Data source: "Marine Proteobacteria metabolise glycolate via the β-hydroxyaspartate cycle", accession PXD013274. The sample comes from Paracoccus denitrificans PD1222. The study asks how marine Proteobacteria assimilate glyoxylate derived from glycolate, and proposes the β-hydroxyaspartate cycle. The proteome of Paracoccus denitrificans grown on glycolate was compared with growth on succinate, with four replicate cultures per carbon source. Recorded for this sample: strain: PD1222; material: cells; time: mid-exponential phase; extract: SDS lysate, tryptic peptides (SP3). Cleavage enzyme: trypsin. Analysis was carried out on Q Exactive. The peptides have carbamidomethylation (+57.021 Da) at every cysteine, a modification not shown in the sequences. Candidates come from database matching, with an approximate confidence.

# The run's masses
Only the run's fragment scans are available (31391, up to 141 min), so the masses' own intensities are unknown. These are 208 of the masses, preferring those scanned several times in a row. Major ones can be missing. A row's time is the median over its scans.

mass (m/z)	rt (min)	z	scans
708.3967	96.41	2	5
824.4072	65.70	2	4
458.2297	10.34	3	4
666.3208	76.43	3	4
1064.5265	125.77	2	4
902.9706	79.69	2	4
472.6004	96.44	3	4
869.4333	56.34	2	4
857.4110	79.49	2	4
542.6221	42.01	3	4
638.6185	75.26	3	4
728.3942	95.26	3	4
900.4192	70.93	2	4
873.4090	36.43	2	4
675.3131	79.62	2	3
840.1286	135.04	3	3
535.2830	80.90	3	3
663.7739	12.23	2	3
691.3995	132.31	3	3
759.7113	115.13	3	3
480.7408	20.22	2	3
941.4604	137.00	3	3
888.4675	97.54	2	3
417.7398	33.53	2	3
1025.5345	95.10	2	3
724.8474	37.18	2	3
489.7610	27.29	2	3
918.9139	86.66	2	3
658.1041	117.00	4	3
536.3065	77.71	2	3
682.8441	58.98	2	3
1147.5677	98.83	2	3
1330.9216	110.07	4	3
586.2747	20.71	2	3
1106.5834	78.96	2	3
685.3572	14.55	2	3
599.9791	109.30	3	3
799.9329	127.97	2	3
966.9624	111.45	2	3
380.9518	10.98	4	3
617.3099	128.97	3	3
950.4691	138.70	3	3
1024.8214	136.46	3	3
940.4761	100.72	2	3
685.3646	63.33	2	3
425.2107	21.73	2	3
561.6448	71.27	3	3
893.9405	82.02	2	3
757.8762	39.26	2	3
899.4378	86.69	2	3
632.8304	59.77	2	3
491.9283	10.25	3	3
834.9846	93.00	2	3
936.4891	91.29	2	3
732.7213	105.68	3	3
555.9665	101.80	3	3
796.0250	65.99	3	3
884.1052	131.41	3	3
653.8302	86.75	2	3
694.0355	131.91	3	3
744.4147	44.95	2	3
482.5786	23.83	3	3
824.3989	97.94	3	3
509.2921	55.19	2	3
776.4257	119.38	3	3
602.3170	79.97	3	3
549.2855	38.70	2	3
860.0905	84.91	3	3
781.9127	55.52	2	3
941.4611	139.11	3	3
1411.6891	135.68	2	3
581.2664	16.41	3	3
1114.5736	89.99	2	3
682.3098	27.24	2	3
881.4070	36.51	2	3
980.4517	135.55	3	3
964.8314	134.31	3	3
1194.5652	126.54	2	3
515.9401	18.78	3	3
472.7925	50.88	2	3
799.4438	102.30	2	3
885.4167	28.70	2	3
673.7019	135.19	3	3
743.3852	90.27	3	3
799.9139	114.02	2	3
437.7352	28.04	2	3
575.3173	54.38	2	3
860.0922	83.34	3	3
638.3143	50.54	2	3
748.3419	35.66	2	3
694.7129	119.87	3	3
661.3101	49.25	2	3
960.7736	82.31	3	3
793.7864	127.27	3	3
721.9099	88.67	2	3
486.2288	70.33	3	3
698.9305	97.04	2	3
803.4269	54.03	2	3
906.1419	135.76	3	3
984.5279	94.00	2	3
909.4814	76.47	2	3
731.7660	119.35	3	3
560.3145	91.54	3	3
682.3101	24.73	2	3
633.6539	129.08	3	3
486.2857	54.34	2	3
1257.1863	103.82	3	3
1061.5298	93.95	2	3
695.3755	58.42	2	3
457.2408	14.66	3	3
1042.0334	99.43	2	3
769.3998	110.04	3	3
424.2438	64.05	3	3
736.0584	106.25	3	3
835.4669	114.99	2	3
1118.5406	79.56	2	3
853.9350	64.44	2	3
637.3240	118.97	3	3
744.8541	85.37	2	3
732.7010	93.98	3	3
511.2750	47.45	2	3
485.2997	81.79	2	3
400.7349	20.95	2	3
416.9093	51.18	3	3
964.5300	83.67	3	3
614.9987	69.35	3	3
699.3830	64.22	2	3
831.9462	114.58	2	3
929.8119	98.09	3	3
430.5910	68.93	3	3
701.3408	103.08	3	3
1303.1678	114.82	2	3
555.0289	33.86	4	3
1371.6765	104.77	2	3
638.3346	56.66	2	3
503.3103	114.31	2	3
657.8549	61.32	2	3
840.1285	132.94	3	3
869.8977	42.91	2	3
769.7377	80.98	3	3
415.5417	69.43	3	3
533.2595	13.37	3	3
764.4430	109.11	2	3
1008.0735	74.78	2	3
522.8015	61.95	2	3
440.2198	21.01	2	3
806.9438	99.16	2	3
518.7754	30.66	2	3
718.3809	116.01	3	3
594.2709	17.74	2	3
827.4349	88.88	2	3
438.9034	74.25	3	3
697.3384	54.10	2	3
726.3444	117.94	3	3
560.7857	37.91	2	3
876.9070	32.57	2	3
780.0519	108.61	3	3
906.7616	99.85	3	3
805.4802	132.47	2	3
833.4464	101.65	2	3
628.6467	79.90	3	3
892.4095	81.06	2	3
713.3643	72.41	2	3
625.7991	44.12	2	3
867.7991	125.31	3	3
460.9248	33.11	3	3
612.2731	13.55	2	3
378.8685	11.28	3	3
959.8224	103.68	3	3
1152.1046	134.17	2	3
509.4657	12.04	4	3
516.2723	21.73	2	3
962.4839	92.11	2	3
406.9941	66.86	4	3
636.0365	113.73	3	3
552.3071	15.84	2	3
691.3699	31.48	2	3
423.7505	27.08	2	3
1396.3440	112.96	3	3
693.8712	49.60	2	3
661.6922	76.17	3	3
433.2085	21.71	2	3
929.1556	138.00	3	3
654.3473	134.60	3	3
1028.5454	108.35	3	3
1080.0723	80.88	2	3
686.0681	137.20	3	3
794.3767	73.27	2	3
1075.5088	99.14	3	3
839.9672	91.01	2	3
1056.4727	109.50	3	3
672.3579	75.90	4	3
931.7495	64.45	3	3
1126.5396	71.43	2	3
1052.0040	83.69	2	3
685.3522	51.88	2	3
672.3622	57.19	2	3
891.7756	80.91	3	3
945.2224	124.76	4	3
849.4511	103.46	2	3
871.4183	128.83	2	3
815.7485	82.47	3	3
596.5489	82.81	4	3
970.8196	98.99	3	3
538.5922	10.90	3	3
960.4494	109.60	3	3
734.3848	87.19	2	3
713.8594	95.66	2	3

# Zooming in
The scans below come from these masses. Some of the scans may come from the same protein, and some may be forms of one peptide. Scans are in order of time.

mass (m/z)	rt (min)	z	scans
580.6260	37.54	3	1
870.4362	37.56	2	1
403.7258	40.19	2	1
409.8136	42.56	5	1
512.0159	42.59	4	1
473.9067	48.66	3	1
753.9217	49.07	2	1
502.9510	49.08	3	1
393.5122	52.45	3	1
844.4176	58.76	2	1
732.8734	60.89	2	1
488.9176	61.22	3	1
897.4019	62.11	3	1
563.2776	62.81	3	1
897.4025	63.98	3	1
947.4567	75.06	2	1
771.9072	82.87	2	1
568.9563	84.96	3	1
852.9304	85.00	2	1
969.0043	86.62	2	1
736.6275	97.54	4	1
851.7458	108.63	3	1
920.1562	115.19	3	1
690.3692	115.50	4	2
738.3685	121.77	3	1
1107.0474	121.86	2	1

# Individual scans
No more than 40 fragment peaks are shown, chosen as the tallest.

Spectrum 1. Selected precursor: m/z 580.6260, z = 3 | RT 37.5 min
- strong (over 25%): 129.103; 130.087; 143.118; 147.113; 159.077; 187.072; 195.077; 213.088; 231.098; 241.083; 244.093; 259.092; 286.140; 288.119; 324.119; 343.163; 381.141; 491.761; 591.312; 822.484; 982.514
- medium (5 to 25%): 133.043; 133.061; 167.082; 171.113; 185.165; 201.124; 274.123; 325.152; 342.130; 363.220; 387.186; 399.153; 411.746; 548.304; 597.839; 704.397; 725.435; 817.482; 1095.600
Annotation: y(8) at 822.48, a(2) at 231.10, int(ETG) at 288.12, y(1) at 147.11, b(2)-H2O at 241.08, y(9) at 982.51, int(GE) at 187.07, int(TG) at 159.08, int(AV-CO) at 143.12, y(9)++ at 491.76, int(GEV) at 286.14, y(1)-NH3 at 130.09, y(1)-H2O at 129.10, b(2) at 259.09, int(AV) at 171.11, immonium C(cam) at 133.04, y(7)++ at 363.22, y(8)++ at 411.75, b(3)-H2O at 342.13, int(TGEV) at 387.19, int(IC) at 274.12, y(7) at 725.44, b(4)-H2O at 399.15, y(10)++ at 548.30, y(11)++ at 597.84, y(10) at 1095.60
First choice: EETGEVICPHTAVAVK [good]
Source protein: Threonine synthase (Pden_4315, A1BA35)

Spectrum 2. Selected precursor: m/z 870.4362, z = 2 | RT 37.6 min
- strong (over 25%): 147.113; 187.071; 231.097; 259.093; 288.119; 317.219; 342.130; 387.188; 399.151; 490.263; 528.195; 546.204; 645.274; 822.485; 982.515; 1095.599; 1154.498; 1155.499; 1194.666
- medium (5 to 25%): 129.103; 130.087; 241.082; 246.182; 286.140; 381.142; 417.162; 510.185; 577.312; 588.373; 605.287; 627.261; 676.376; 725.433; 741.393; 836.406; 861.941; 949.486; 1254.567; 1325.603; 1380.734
Same neutral mass as scan 1, at another charge and at about the same time. Recurring here: scan 1's b(2), y(1), y(7), y(8), y(9) and y(10).
Annotation: y(8) at 822.49, y(9) at 982.52, y(10) at 1095.60, int(ETG) at 288.12, y(11) at 1194.67, b(5) at 546.20, b(5)-H2O at 528.20, b(4)-H2O at 399.15, b(2) at 259.09, y(1) at 147.11, y(3) at 317.22, a(2) at 231.10, int(GE) at 187.07, int(TGEV) at 387.19, b(6) at 645.27, b(3)-H2O at 342.13, b(6)-H2O at 627.26, b(2)-H2O at 241.08, y(6) at 588.37, y(7) at 725.43, int(GEV) at 286.14, y(2) at 246.18, y(13) at 1380.73, y(1)-NH3 at 130.09, int(PHTAVA) at 577.31, y(1)-H2O at 129.10, y(14)++ at 741.39, b(4) at 417.16
First choice: EETGEVICPHTAVAVK [firm]
Source protein: Threonine synthase (Pden_4315, A1BA35)

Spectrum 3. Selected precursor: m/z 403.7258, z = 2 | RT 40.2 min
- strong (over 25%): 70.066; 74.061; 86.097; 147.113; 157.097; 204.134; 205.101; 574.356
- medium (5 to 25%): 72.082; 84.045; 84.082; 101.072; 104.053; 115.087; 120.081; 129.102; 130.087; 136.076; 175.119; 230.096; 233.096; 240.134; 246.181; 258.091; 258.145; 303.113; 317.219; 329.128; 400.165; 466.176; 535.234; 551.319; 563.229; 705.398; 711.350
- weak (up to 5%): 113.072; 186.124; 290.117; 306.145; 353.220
Annotation: a(2) at 205.10, y(6) at 574.36, immonium L/I at 86.10, a(1) at 74.06, y(2) at 204.13, y(1) at 147.11, y(1)-H2O at 129.10, y(1)-NH3 at 130.09, immonium K-NH3 at 84.08, int(GLS) at 258.15, y(3) at 317.22, immonium M at 104.05, b(2) at 233.10, int(GLS-H2O) at 240.13, y(7) at 705.40, y(2)-H2O at 186.12, b(3) at 290.12
First choice: TMGLSIGK [firm]
Source protein: Threonine synthase (Pden_4315, A1BA35)

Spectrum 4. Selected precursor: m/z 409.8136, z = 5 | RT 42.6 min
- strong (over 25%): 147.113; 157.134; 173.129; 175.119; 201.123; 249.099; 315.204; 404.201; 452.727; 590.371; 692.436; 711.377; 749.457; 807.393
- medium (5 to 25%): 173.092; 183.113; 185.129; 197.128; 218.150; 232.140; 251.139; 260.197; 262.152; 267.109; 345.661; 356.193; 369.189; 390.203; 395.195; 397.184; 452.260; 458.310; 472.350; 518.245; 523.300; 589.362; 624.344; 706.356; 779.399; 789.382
Annotation: y(7) at 711.38, b(7) at 807.39, y(3) at 315.20, y(2)-NH3 at 201.12, b(7)++ at 404.20, b(8)++ at 452.73, b(2)-H2O at 249.10, y(1) at 147.11, b(7)-H2O at 789.38, b(7)-H2O++ at 395.20, y(7)++ at 356.19, y(5) at 523.30, b(6)-H2O++ at 345.66, int(STAH) at 397.18, a(7) at 779.40, y(6) at 624.34, b(2) at 267.11, b(9)++ at 518.25, y(2) at 218.15, int(TA) at 173.09, int(VP) at 197.13, y(4) at 452.26, y(5)++ at 262.15
First choice: EHMRPGVPMVSLSTAHPAK [firm]
Source protein: Threonine synthase (Pden_4315, A1BA35)

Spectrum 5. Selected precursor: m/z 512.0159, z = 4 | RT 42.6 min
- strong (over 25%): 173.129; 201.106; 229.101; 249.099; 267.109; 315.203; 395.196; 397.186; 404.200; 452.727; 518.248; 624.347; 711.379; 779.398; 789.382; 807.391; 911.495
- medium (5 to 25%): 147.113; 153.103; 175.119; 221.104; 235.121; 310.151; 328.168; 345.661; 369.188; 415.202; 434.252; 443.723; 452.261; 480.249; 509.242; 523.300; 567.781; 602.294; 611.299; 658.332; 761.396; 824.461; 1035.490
Same neutral mass as scan 4, in a different charge state and at about the same time. Shared peaks include that scan's b(8)++, b(9)++, y(1), y(3), y(4), y(5), y(6) and y(7).
Annotation: y(7) at 711.38, y(3) at 315.20, b(7) at 807.39, b(7)-H2O at 789.38, b(9)++ at 518.25, int(STAH) at 397.19, b(8)++ at 452.73, y(6) at 624.35, b(7)-H2O++ at 395.20, b(7)++ at 404.20, int(PM) at 229.10, b(2) at 267.11, int(PM-CO) at 201.11, y(9) at 911.50, b(2)-H2O at 249.10, a(7) at 779.40, b(10)++ at 567.78, b(11)-H2O++ at 602.29, b(9) at 1035.49, b(9)-H2O++ at 509.24, y(5) at 523.30, y(1) at 147.11, b(6)-H2O++ at 345.66, y(8) at 824.46, b(8)-H2O++ at 443.72, int(HP) at 235.12, y(4) at 452.26, b(11)++ at 611.30, y(4)-H2O at 434.25, int(VPM) at 328.17, int(PMVS) at 415.20, int(TAH) at 310.15
First choice: EHMRPGVPMVSLSTAHPAK [firm]
Source protein: Threonine synthase (Pden_4315, A1BA35)

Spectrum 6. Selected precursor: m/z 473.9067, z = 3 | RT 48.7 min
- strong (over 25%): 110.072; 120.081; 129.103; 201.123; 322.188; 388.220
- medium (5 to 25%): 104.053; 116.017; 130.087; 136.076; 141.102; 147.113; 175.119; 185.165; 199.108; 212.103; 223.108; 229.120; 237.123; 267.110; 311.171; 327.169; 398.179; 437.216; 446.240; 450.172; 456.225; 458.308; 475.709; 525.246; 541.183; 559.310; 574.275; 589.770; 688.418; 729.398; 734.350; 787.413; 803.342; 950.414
Annotation: immonium F at 120.08, y(2) at 322.19, immonium H at 110.07, y(1) at 175.12, y(6) at 803.34, y(7)++ at 475.71, y(7) at 950.41, y(9)++ at 589.77, y(4) at 574.28, y(3) at 437.22
First choice: LKDLFNDHDFR [firm]
Source protein: Threonine synthase (Pden_4315, A1BA35)

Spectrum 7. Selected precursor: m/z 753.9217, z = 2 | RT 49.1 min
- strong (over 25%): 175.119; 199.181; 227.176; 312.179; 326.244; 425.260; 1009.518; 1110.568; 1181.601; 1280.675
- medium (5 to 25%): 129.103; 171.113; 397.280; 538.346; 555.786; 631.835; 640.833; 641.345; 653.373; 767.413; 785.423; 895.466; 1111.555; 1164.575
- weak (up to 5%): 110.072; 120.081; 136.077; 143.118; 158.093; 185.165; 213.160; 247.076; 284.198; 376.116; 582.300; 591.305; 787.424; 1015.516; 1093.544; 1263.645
Annotation: b(2) at 227.18, a(2) at 199.18, y(10) at 1181.60, y(9) at 1110.57, y(11) at 1280.68, y(1) at 175.12, y(8) at 1009.52, b(3) at 326.24, y(2) at 312.18, y(3) at 425.26, y(6) at 767.41, y(4) at 538.35, y(9)++ at 555.79, y(7) at 895.47, b(4) at 397.28, int(VA) at 171.11, y(11)++ at 640.83, y(10)-NH3 at 1164.58, y(5) at 653.37, y(11)-H2O++ at 631.84, int(IV-CO) at 185.17, y(10)++ at 591.31, y(10)-H2O++ at 582.30, int(IVA) at 284.20, y(9)-NH3 at 1093.54, y(11)-NH3 at 1263.65, y(1)-NH3 at 158.09, int(IV) at 213.16, immonium H at 110.07, int(VA-CO) at 143.12
First choice: LIVATNQNDILHR [firm]
Source protein: Threonine synthase (Pden_4315, A1BA35)

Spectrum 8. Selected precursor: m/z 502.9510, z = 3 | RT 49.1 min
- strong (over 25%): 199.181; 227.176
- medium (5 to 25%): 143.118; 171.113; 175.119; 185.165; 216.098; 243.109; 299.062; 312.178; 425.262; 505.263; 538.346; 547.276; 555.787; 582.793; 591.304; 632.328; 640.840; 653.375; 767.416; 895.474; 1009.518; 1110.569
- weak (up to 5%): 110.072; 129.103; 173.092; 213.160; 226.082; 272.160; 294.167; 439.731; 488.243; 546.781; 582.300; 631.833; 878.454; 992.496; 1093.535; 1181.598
The same neutral mass as scan 7, in a different charge state and at about the same time. Recurring here: that scan's y(6), y(7), y(8), y(9), y(9)++, y(10), y(10)++ and y(11)++.
Annotation: a(2) at 199.18, b(2) at 227.18, y(1) at 175.12, y(2) at 312.18, y(6) at 767.42, y(3) at 425.26, int(VA) at 171.11, y(4) at 538.35, int(VA-CO) at 143.12, y(9)++ at 555.79, y(5) at 653.38, y(7) at 895.47, y(8) at 1009.52, y(10)++ at 591.30, y(11)++ at 640.84, y(9) at 1110.57, y(11)-NH3++ at 632.33, y(8)++ at 505.26, y(9)-NH3++ at 547.28, int(TN) at 216.10, int(IV-CO) at 185.17, int(NQ) at 243.11, y(10)-NH3++ at 582.79, int(AT) at 173.09, y(7)-NH3 at 878.45, y(7)-NH3++ at 439.73, y(10) at 1181.60, int(VAT) at 272.16, y(10)-H2O++ at 582.30, int(IV) at 213.16, y(8)-NH3 at 992.50, y(9)-H2O++ at 546.78, immonium H at 110.07, y(11)-H2O++ at 631.83, y(9)-NH3 at 1093.54, y(2)-H2O at 294.17
First choice: LIVATNQNDILHR [firm]
Source protein: Threonine synthase (Pden_4315, A1BA35)

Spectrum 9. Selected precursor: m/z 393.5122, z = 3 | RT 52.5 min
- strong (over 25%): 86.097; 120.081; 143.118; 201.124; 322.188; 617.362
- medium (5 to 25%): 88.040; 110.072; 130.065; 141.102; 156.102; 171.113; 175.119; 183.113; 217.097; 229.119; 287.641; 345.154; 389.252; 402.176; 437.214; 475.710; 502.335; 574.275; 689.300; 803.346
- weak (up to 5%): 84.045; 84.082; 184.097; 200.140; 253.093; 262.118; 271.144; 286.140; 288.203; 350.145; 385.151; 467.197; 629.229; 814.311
Against scan 6, the neutral mass is about 241.18 Da lighter. Shared peaks include that scan's y(1), y(2), y(3), y(4), y(6) and y(7)++.
Annotation: a(2) at 201.12, immonium F at 120.08, immonium L/I at 86.10, y(2) at 322.19, y(1) at 175.12, y(7)++ at 475.71, immonium H at 110.07, a(1) at 88.04, y(6)++ at 402.18, y(4) at 574.28, y(4)++ at 287.64, y(5) at 689.30, b(2) at 229.12, y(3) at 437.21, y(6) at 803.35, y(5)++ at 345.15, y(7)-NH3++ at 467.20, int(FN) at 262.12, int(DH) at 253.09
First choice: DLFNDHDFR [firm]
Source protein: Threonine synthase (Pden_4315, A1BA35)

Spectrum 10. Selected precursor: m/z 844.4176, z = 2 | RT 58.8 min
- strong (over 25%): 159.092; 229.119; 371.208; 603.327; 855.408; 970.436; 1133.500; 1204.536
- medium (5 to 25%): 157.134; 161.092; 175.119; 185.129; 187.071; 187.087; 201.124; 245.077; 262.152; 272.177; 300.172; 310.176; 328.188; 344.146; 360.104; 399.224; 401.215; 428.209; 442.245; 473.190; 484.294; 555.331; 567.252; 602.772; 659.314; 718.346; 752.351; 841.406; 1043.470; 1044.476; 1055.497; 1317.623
Annotation: immonium W at 159.09, b(3) at 371.21, y(11) at 1204.54, y(10) at 1133.50, y(8) at 855.41, y(9) at 970.44, y(6) at 603.33, y(12) at 1317.62, y(11)++ at 602.77, y(12)++ at 659.31, y(13)++ at 752.35, int(LW-CO) at 272.18, int(LW) at 300.17, b(4) at 484.29, y(1) at 175.12, a(2) at 157.13, b(2) at 185.13, y(7) at 718.35, b(5) at 555.33, y(8)++ at 428.21, y(10)++ at 567.25, y(2) at 262.15
First choice: ALWLAYDHDGNAVSR [good]
Source protein: Threonine synthase (Pden_4315, A1BA35)
Apparently also in the isolation window: EVVAQANEVDLDEDAA/2 at m/z 844.39, with y(2) at 161.09, b(2) at 229.12, b(3) at 328.19, b(4) at 399.22, b(8) at 841.41, b(10) at 1055.50

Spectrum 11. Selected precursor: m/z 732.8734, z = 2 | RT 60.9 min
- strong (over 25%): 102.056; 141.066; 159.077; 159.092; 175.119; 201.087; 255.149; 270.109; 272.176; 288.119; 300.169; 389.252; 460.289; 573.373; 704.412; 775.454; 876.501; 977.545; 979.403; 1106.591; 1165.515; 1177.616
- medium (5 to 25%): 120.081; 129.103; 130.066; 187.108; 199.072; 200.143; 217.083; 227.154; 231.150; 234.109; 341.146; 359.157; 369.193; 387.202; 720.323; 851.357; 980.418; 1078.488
Annotation: y(9) at 977.55, y(8) at 876.50, y(7) at 775.45, b(3)-H2O at 270.11, y(10) at 1106.59, y(1) at 175.12, y(6) at 704.41, b(3) at 288.12, b(2) at 159.08, int(EA) at 201.09, immonium E at 102.06, y(4) at 460.29, y(5) at 573.37, y(3) at 389.25, b(2)-H2O at 141.07, b(4) at 359.16, int(SE-H2O) at 199.07, b(4)-H2O at 341.15, int(SE) at 217.08
First choice: ASEAETTAMIATIR [firm]
Source protein: Threonine synthase (Pden_4315, A1BA35)
Apparently also in the isolation window: WLSVQMTEEGER/2 at m/z 732.84, with b(2) at 300.17, b(3) at 387.20, y(6) at 720.32, y(7) at 851.36, y(9) at 1078.49, y(10) at 1165.52

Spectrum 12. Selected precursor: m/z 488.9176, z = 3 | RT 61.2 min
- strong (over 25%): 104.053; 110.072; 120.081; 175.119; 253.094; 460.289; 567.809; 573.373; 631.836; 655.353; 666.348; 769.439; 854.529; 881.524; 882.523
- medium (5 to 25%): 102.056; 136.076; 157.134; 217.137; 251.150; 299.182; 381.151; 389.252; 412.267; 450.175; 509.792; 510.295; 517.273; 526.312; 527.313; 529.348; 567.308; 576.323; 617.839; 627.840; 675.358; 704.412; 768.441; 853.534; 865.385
The same neutral mass as scan 11, in a different charge state and at about the same time. Recurring here: scan 11's y(1), y(3), y(4), y(5) and y(6).
Annotation: y(4) at 460.29, y(1) at 175.12, immonium M at 104.05, y(5) at 573.37, y(6) at 704.41, immonium E at 102.06, y(3) at 389.25
First choice: ASEAETTAMIATIR [good]
Source protein: Threonine synthase (Pden_4315, A1BA35)

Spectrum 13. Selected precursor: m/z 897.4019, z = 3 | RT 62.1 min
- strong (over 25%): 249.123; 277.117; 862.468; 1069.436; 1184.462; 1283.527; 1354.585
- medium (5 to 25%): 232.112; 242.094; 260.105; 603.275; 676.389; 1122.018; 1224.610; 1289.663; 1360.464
Annotation: y(10) at 1184.46, y(9) at 1069.44, int(TF) at 249.12, y(11) at 1283.53, y(12) at 1354.59, y(21)++ at 1122.02, b(2) at 260.11, b(12)-H2O++ at 603.28, a(2) at 232.11, b(2)-H2O at 242.09
First choice: QMSTPADANVHALAVDGTFDDCQAR [good]
Source protein: Threonine synthase (Pden_4315, A1BA35)

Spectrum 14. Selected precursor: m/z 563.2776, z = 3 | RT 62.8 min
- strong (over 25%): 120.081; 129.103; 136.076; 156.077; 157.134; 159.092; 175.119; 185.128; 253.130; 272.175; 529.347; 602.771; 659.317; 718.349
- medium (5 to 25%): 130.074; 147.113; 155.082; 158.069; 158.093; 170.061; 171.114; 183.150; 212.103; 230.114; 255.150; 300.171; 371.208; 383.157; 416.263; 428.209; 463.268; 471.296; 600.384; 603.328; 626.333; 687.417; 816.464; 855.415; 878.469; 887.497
The same neutral mass as scan 10, in a different charge state, but 4 min later. The peaks in common include scan 10's b(3), y(1), y(6), y(7), y(8), y(8)++, y(11)++ and y(12)++.
Annotation: immonium W at 159.09, a(2) at 157.13, y(1) at 175.12, y(7) at 718.35, y(11)++ at 602.77, immonium Y at 136.08, b(2) at 185.13, int(LW-CO) at 272.18, y(12)++ at 659.32, y(8) at 855.42, int(LW) at 300.17, y(8)++ at 428.21, y(6) at 603.33, y(1)-NH3 at 158.09, int(AV) at 171.11, b(3) at 371.21
First choice: ALWLAYDHDGNAVSR [firm]
Source protein: Threonine synthase (Pden_4315, A1BA35)

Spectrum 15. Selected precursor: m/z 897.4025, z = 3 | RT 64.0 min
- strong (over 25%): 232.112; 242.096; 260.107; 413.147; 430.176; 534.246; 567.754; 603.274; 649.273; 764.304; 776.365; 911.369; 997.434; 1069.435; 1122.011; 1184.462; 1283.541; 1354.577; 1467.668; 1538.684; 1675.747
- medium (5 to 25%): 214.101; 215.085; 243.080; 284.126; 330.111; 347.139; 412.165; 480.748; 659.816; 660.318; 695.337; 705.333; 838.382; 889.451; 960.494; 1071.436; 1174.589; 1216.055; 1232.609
Same precursor as scan 13, but 2 min later. The peaks in common include that scan's b(2), y(9), y(10), y(11), y(12) and y(21)++.
Annotation: y(9) at 1069.44, y(12) at 1354.58, y(10) at 1184.46, y(21)++ at 1122.01, y(11) at 1283.54, a(2) at 232.11, b(2) at 260.11, y(14) at 1538.68, y(4) at 534.25, y(13) at 1467.67, b(12)-H2O++ at 603.27, y(7) at 911.37, b(2)-H2O at 242.10, y(15) at 1675.75, b(11)-H2O++ at 567.75, y(5) at 649.27, b(4)-H2O at 430.18, b(10)-H2O at 997.43, y(6) at 764.30, y(23)++ at 1216.06, int(PAD) at 284.13, y(15)++ at 838.38, b(3) at 347.14, b(13)-NH3++ at 660.32, b(13)-H2O++ at 659.82, b(3)-NH3 at 330.11, b(14)-H2O++ at 695.34, b(2)-NH3 at 243.08
First choice: QMSTPADANVHALAVDGTFDDCQAR [firm]
Source protein: Threonine synthase (Pden_4315, A1BA35)

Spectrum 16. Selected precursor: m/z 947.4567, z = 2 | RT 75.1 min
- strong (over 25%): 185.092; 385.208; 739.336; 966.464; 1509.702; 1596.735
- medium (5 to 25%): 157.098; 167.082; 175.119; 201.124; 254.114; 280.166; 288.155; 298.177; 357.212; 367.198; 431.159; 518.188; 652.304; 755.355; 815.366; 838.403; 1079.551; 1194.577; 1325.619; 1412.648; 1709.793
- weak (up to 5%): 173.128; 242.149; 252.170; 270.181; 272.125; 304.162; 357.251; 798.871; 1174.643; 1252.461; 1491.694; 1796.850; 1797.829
Annotation: y(13) at 1509.70, b(2) at 185.09, y(14) at 1596.74, b(4) at 385.21, y(8) at 966.46, y(6) at 739.34, b(3)-H2O at 280.17, b(4)-H2O at 367.20, b(2)-H2O at 167.08, y(7) at 838.40, y(9) at 1079.55, y(10) at 1194.58, b(3) at 298.18, a(2) at 157.10, int(SPS-H2O) at 254.11, int(SI) at 201.12, int(SIS) at 288.16, y(12) at 1412.65, a(4) at 357.21, y(1) at 175.12, y(5) at 652.30, y(13)++ at 755.36, int(PSMD) at 431.16, y(11) at 1325.62, b(8) at 815.37, int(SPS) at 272.13, int(SI-CO) at 173.13, y(13)-H2O at 1491.69, y(16) at 1796.85, y(2) at 304.16, a(3) at 270.18, int(IQ) at 242.15, y(14)++ at 798.87
First choice: PSISPSMDIQVSSNFER [firm]
Source protein: Threonine synthase (Pden_4315, A1BA35)

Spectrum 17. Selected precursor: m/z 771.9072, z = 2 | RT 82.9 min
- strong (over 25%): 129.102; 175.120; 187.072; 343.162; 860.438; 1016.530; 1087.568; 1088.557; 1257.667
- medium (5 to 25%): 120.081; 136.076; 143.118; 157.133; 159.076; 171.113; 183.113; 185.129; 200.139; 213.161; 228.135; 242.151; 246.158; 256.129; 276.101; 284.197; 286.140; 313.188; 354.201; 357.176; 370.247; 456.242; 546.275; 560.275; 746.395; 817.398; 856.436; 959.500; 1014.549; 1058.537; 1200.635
Annotation: y(9) at 1016.53, y(10) at 1087.57, y(7) at 860.44, b(4) at 343.16, b(2) at 187.07, y(1) at 175.12, y(12) at 1257.67, b(3) at 286.14, int(IN) at 228.14, int(AV-CO) at 143.12, int(AV) at 171.11, int(IN-CO) at 200.14, a(2) at 159.08, y(6) at 746.40, b(5) at 456.24, int(GLA) at 242.15, y(8) at 959.50, y(4) at 546.28, int(LA-CO) at 157.13, int(LA) at 185.13, y(11) at 1200.64, y(2) at 246.16
First choice: DAVGLAGVNSINWAR [firm]
Source protein: Threonine synthase (Pden_4315, A1BA35)

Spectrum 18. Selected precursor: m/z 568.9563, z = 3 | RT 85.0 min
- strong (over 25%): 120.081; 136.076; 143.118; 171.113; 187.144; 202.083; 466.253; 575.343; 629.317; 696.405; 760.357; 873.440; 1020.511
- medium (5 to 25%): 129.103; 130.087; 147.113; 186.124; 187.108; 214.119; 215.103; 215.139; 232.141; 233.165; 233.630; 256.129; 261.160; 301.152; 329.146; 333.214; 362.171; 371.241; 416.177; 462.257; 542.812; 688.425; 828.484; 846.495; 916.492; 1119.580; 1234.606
Annotation: a(2) at 143.12, y(4) at 466.25, y(6) at 760.36, immonium Y at 136.08, y(5) at 629.32, int(SN) at 202.08, y(8) at 1020.51, immonium F at 120.08, y(7) at 873.44, b(2) at 171.11, int(DVF) at 362.17, int(VD) at 215.10, int(VD-CO) at 187.11, y(10) at 1234.61, int(FI-CO) at 233.17, int(SNVD) at 416.18, int(NV-CO) at 186.12, int(FI) at 261.16, y(2) at 232.14, y(4)++ at 233.63, int(NVD) at 329.15, int(SNV) at 301.15, int(NV) at 214.12, y(9) at 1119.58
First choice: GLSNVDVFIMYPHGR [firm]
Source protein: Threonine synthase (Pden_4315, A1BA35)
Apparently also in the isolation window: TLRPIDYGTLIESVK/3 at m/z 568.99, with y(1) at 147.11, b(2) at 215.14, y(3) at 333.21, b(3) at 371.24, y(4) at 462.26, y(5) at 575.34, y(6) at 688.43, b(6) at 696.41, y(8) at 846.50, b(8) at 916.49

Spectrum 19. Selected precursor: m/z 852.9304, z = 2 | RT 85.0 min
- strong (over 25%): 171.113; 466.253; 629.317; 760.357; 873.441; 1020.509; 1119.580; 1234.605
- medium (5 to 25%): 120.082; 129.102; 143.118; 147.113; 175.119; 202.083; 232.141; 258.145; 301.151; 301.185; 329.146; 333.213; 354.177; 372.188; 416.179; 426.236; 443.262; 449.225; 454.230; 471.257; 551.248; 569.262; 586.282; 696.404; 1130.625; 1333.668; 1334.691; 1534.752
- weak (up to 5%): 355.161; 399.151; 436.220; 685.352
Same neutral mass as scan 18, in a different charge state and at about the same time. The peaks in common include that scan's y(2), y(4), y(5), y(6), y(7), y(8), y(9) and y(10).
Annotation: y(8) at 1020.51, y(10) at 1234.61, y(4) at 466.25, y(6) at 760.36, y(7) at 873.44, y(5) at 629.32, y(9) at 1119.58, b(2) at 171.11, a(2) at 143.12, int(SN) at 202.08, b(5) at 471.26, b(5)-NH3 at 454.23, y(11) at 1333.67, int(SNVD) at 416.18, b(4)-H2O at 354.18, y(2) at 232.14, a(5) at 443.26, b(6)-NH3 at 569.26, y(1) at 175.12, int(SNV) at 301.15, y(4)-NH3 at 449.23, b(6) at 586.28, y(13) at 1534.75, int(NVD) at 329.15, b(4) at 372.19, b(3) at 258.15, immonium F at 120.08, b(4)-NH3 at 355.16, b(7) at 685.35
First choice: GLSNVDVFIMYPHGR [firm]
Source protein: Threonine synthase (Pden_4315, A1BA35)

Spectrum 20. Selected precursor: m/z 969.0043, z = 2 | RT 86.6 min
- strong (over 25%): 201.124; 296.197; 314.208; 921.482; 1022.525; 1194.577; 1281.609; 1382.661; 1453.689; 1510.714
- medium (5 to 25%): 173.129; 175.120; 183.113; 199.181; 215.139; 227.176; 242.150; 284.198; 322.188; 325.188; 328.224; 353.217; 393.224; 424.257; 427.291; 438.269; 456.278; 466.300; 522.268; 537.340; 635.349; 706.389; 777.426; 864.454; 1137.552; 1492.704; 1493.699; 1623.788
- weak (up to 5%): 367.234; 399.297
Annotation: b(3)-H2O at 296.20, y(16) at 1510.71, y(13) at 1281.61, y(14) at 1382.66, y(12) at 1194.58, y(10) at 1022.53, y(15) at 1453.69, y(9) at 921.48, b(3) at 314.21, b(2) at 201.12, y(4) at 522.27, y(3) at 393.22, y(11) at 1137.55, y(1) at 175.12, b(2)-H2O at 183.11, y(17) at 1623.79, y(7) at 777.43, y(2) at 322.19, b(6)-H2O at 537.34, y(6) at 706.39, y(5) at 635.35, int(TIL) at 328.22, int(ILG) at 284.20, b(5)-H2O at 466.30, y(8) at 864.45, y(16)-NH3 at 1493.70, y(16)-H2O at 1492.70, int(IL-CO) at 199.18, int(LGA) at 242.15, int(IL) at 227.18, a(2) at 173.13, b(4) at 427.29, int(TI) at 215.14, a(4) at 399.30
First choice: VTILGATSGDTGSAAIEAFR [firm]
Source protein: Threonine synthase (Pden_4315, A1BA35)

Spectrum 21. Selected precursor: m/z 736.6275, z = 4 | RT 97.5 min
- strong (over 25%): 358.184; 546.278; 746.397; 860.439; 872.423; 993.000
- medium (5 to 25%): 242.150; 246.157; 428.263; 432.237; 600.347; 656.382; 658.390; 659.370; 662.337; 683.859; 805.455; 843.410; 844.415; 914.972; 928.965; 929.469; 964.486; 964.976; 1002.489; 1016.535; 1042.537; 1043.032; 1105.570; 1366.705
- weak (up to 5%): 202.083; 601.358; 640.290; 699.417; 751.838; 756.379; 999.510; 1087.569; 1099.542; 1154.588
Against scan 17, this peptide measures about 1400.68 Da heavier. Recurring here: that scan's y(2), y(4), y(6), y(7), y(9) and y(10).
Annotation: y(7) at 860.44, y(4) at 546.28, b(15)++ at 872.42, b(18)++ at 993.00, y(6) at 746.40, y(5) at 659.37, b(16)++ iso1 at 929.47, y(7)-NH3 iso1 at 844.42, y(7)-NH3 at 843.41, b(16)++ at 928.97, y(9) at 1016.54, y(3) at 432.24, b(19)++ iso1 at 1043.03, b(17)++ at 964.49, y(2) at 246.16, b(5)-NH3 at 600.35, y(17)-NH3++ at 914.97, int(GLA) at 242.15, b(18)+++ at 662.34, b(19)++ at 1042.54, b(20)++ at 1099.54, y(10) at 1087.57, y(9)-NH3 at 999.51, int(NS) at 202.08
First choice: LKDLFNDHDFRDAVGLAGVNSINWAR [good]
Source protein: Threonine synthase (Pden_4315, A1BA35)

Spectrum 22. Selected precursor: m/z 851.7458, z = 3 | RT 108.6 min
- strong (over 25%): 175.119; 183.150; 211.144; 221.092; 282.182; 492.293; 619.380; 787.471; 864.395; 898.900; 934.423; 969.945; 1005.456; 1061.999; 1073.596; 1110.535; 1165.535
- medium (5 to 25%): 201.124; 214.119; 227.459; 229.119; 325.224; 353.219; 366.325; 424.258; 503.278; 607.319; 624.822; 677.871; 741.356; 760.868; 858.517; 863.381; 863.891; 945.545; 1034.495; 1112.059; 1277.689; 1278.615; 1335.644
Annotation: y(20)++ at 1110.54, y(17)++ at 969.95, y(18)++ at 1005.46, int(LP-CO) at 183.15, int(LP) at 211.14, y(16)++ at 934.42, y(4) at 492.29, y(15)++ at 898.90, int(PLA) at 282.18, b(2) at 221.09, y(1) at 175.12, y(19)++ at 1062.00, y(10)++ at 624.82, int(PLAA) at 353.22, int(PLAAA) at 424.26, y(8)++ at 503.28, y(14)++ at 863.38, y(5) at 607.32, int(AAA) at 214.12
First choice: YGLPLAAAACAMDQDRLEDFAVR [firm]
Source protein: Phosphoesterase, PA-phosphatase related protein (Pden_1838, A1B341)
Apparently also in the isolation window: GREETSGFIGMIGFGASAPAPVLYK/3 at m/z 852.44, with y(5) at 619.38, y(7) at 787.47, y(9) at 945.55, b(10) at 1034.50, y(11) at 1073.60, b(11) at 1165.54, y(13) at 1277.69, b(12) at 1278.62, b(13) at 1335.64

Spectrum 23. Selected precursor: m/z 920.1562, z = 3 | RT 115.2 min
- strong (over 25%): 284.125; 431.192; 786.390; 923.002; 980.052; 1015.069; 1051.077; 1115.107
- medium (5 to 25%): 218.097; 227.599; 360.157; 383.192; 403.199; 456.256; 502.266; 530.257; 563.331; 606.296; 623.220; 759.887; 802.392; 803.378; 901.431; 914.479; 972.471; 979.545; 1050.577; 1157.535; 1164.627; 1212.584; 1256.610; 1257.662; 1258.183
Annotation: y(20)++ at 1115.11, y(18)++ at 1015.07, y(16)++ at 923.00, b(4) at 431.19, y(19)++ iso1 at 1051.08, int(PDA) at 284.13, y(4) at 563.33, y(19)++ at 1050.58, b(3) at 360.16, a(5) at 502.27, a(4) at 403.20, int(PDAV) at 383.19, y(10)++ at 606.30, y(23)++ at 1257.66, b(9) at 914.48, y(13)++ at 759.89, b(5) at 530.26, y(21)++ at 1164.63, y(17)++ at 979.55
First choice: FPDAVEAAIGIRPPLPPHMADLFQR [good]
Source protein: Threonine synthase (Pden_4315, A1BA35)

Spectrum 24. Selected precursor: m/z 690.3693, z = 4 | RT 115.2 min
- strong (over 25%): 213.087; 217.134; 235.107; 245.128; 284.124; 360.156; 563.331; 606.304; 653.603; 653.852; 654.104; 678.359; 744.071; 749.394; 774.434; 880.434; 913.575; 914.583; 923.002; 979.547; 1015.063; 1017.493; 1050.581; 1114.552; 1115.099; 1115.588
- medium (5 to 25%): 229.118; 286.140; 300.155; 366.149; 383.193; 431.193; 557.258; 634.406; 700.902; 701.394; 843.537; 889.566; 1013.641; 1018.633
The same neutral mass as scan 23, at another charge and at about the same time. Recurring here: scan 23's b(4), y(4), y(10)++, y(16)++, y(17)++, y(18)++, y(19)++ and y(20)++.
Annotation: y(10)++ at 606.30, y(7) at 880.43, y(16)++ at 923.00, int(PDA) at 284.12, y(6) at 749.39, int(PD) at 213.09, b(15)++ at 774.43, y(24)++++ iso1 at 653.85, y(4) at 563.33, a(2) at 217.13, y(9) at 1114.55, y(17)++ at 979.55, y(24)++++ iso2 at 654.10, y(18)++ at 1015.06, y(24)++++ at 653.60, y(19)++ at 1050.58, y(8) at 1017.49, b(3) at 360.16, y(20)++ at 1115.10, y(5) at 678.36, b(2) at 245.13, int(PDAV) at 383.19, b(4) at 431.19, int(DAV) at 286.14, int(AVE) at 300.16, int(VE) at 229.12
First choice: FPDAVEAAIGIRPPLPPHMADLFQR [firm]
Source protein: Threonine synthase (Pden_4315, A1BA35)

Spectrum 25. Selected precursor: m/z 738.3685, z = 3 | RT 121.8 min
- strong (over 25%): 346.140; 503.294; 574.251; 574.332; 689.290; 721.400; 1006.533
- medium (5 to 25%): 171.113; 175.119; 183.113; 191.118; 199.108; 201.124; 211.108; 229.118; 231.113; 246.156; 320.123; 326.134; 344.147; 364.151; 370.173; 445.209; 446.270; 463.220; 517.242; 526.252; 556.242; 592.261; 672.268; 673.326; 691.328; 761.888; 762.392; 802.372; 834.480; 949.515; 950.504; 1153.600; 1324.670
Annotation: y(7) at 721.40, y(5) at 503.29, y(6) at 574.33, y(10) at 1006.53, b(5)-H2O at 574.25, int(DFT-H2O) at 346.14, a(2) at 201.12, y(8) at 834.48, int(PTGN) at 370.17, y(1) at 175.12, b(6)-H2O at 673.33, b(3)-H2O at 326.13, y(11) at 1153.60, y(15)++ iso1 at 762.39, y(9) at 949.52, y(15)++ at 761.89, int(PTGNF) at 517.24, b(5) at 592.26, b(2) at 229.12, int(PT) at 199.11, y(13) at 1324.67, int(PT-CO) at 171.11, b(3) at 344.15, y(2) at 246.16, y(4) at 446.27, b(6) at 691.33, int(VDFT) at 463.22, int(FGD) at 320.12, int(DFT) at 364.15, b(2)-H2O at 211.11
First choice: EVDFTVPTGNFGDIFAGSIAR [firm]
Source protein: Threonine synthase (Pden_4315, A1BA35)

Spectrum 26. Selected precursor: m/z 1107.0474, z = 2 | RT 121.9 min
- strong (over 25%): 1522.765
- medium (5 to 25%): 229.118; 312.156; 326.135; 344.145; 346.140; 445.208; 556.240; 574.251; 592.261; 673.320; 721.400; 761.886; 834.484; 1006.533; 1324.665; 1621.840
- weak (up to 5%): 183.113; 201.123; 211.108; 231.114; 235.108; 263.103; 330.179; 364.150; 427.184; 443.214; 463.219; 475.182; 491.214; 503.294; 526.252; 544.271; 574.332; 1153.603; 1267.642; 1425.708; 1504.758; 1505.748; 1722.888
Same neutral mass as scan 25, at another charge and at about the same time. Shared peaks include scan 25's y(5), y(6), y(7), y(8), y(10), y(11), y(13) and y(15)++.
Annotation: y(15) at 1522.77, b(5)-H2O at 574.25, int(DFT-H2O) at 346.14, y(8) at 834.48, b(3) at 344.15, b(3)-H2O at 326.14, b(5) at 592.26, y(15)++ at 761.89, b(2) at 229.12, b(6)-H2O at 673.32, y(16) at 1621.84, y(7) at 721.40, y(10) at 1006.53, y(13) at 1324.67, a(2) at 201.12, int(DFT) at 364.15, y(15)-NH3 at 1505.75, y(17) at 1722.89, a(4) at 463.22, y(5) at 503.29, y(15)-H2O at 1504.76, y(11) at 1153.60, int(DF-CO) at 235.11, y(6) at 574.33, b(2)-H2O at 211.11, y(14) at 1425.71, y(12) at 1267.64, int(DF) at 263.10, b(4) at 491.21
First choice: EVDFTVPTGNFGDIFAGSIAR [firm]
Source protein: Threonine synthase (Pden_4315, A1BA35)

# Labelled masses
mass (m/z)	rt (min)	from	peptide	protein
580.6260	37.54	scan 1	EETGEVICPHTAVAVK	Threonine synthase (A1BA35)
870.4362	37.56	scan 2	EETGEVICPHTAVAVK	Threonine synthase (A1BA35)
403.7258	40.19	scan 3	TMGLSIGK	Threonine synthase (A1BA35)
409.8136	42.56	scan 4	EHMRPGVPMVSLSTAHPAK	Threonine synthase (A1BA35)
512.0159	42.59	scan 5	EHMRPGVPMVSLSTAHPAK	Threonine synthase (A1BA35)
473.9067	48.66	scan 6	LKDLFNDHDFR	Threonine synthase (A1BA35)
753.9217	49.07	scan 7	LIVATNQNDILHR	Threonine synthase (A1BA35)
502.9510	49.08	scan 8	LIVATNQNDILHR	Threonine synthase (A1BA35)
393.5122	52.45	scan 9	DLFNDHDFR	Threonine synthase (A1BA35)
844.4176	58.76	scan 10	ALWLAYDHDGNAVSR	Threonine synthase (A1BA35)
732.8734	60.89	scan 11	ASEAETTAMIATIR	Threonine synthase (A1BA35)
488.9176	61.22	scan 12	ASEAETTAMIATIR	Threonine synthase (A1BA35)
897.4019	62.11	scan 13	QMSTPADANVHALAVDGTFDDCQAR	Threonine synthase (A1BA35)
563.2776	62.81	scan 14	ALWLAYDHDGNAVSR	Threonine synthase (A1BA35)
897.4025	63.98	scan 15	QMSTPADANVHALAVDGTFDDCQAR	Threonine synthase (A1BA35)
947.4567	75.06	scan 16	PSISPSMDIQVSSNFER	Threonine synthase (A1BA35)
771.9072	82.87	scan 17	DAVGLAGVNSINWAR	Threonine synthase (A1BA35)
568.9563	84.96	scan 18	GLSNVDVFIMYPHGR	Threonine synthase (A1BA35)
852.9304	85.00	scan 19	GLSNVDVFIMYPHGR	Threonine synthase (A1BA35)
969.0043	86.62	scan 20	VTILGATSGDTGSAAIEAFR	Threonine synthase (A1BA35)
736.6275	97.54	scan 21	LKDLFNDHDFRDAVGLAGVNSINWAR	Threonine synthase (A1BA35)
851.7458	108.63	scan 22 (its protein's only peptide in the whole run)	YGLPLAAAACAMDQDRLEDFAVR	Phosphoesterase, PA-phosphatase related protein (A1B341) (rests on one peptide)
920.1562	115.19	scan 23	FPDAVEAAIGIRPPLPPHMADLFQR	Threonine synthase (A1BA35)
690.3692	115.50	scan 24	FPDAVEAAIGIRPPLPPHMADLFQR	Threonine synthase (A1BA35)
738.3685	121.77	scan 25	EVDFTVPTGNFGDIFAGSIAR	Threonine synthase (A1BA35)
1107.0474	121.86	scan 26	EVDFTVPTGNFGDIFAGSIAR	Threonine synthase (A1BA35)

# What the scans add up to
- Scans 1, 2, 3, 4, 5, 6, 7, 8, 9, 10, 11, 12, 13, 14, 15, 16, 17, 18, 19, 20, 21, 23, 24, 25 and 26: 16 peptides of Threonine synthase (Pden_4315, A1BA35). These scans cover residues 134-168, 176-226, 247-288, 302-333, 362-391 and 395-438 of its 462 residues.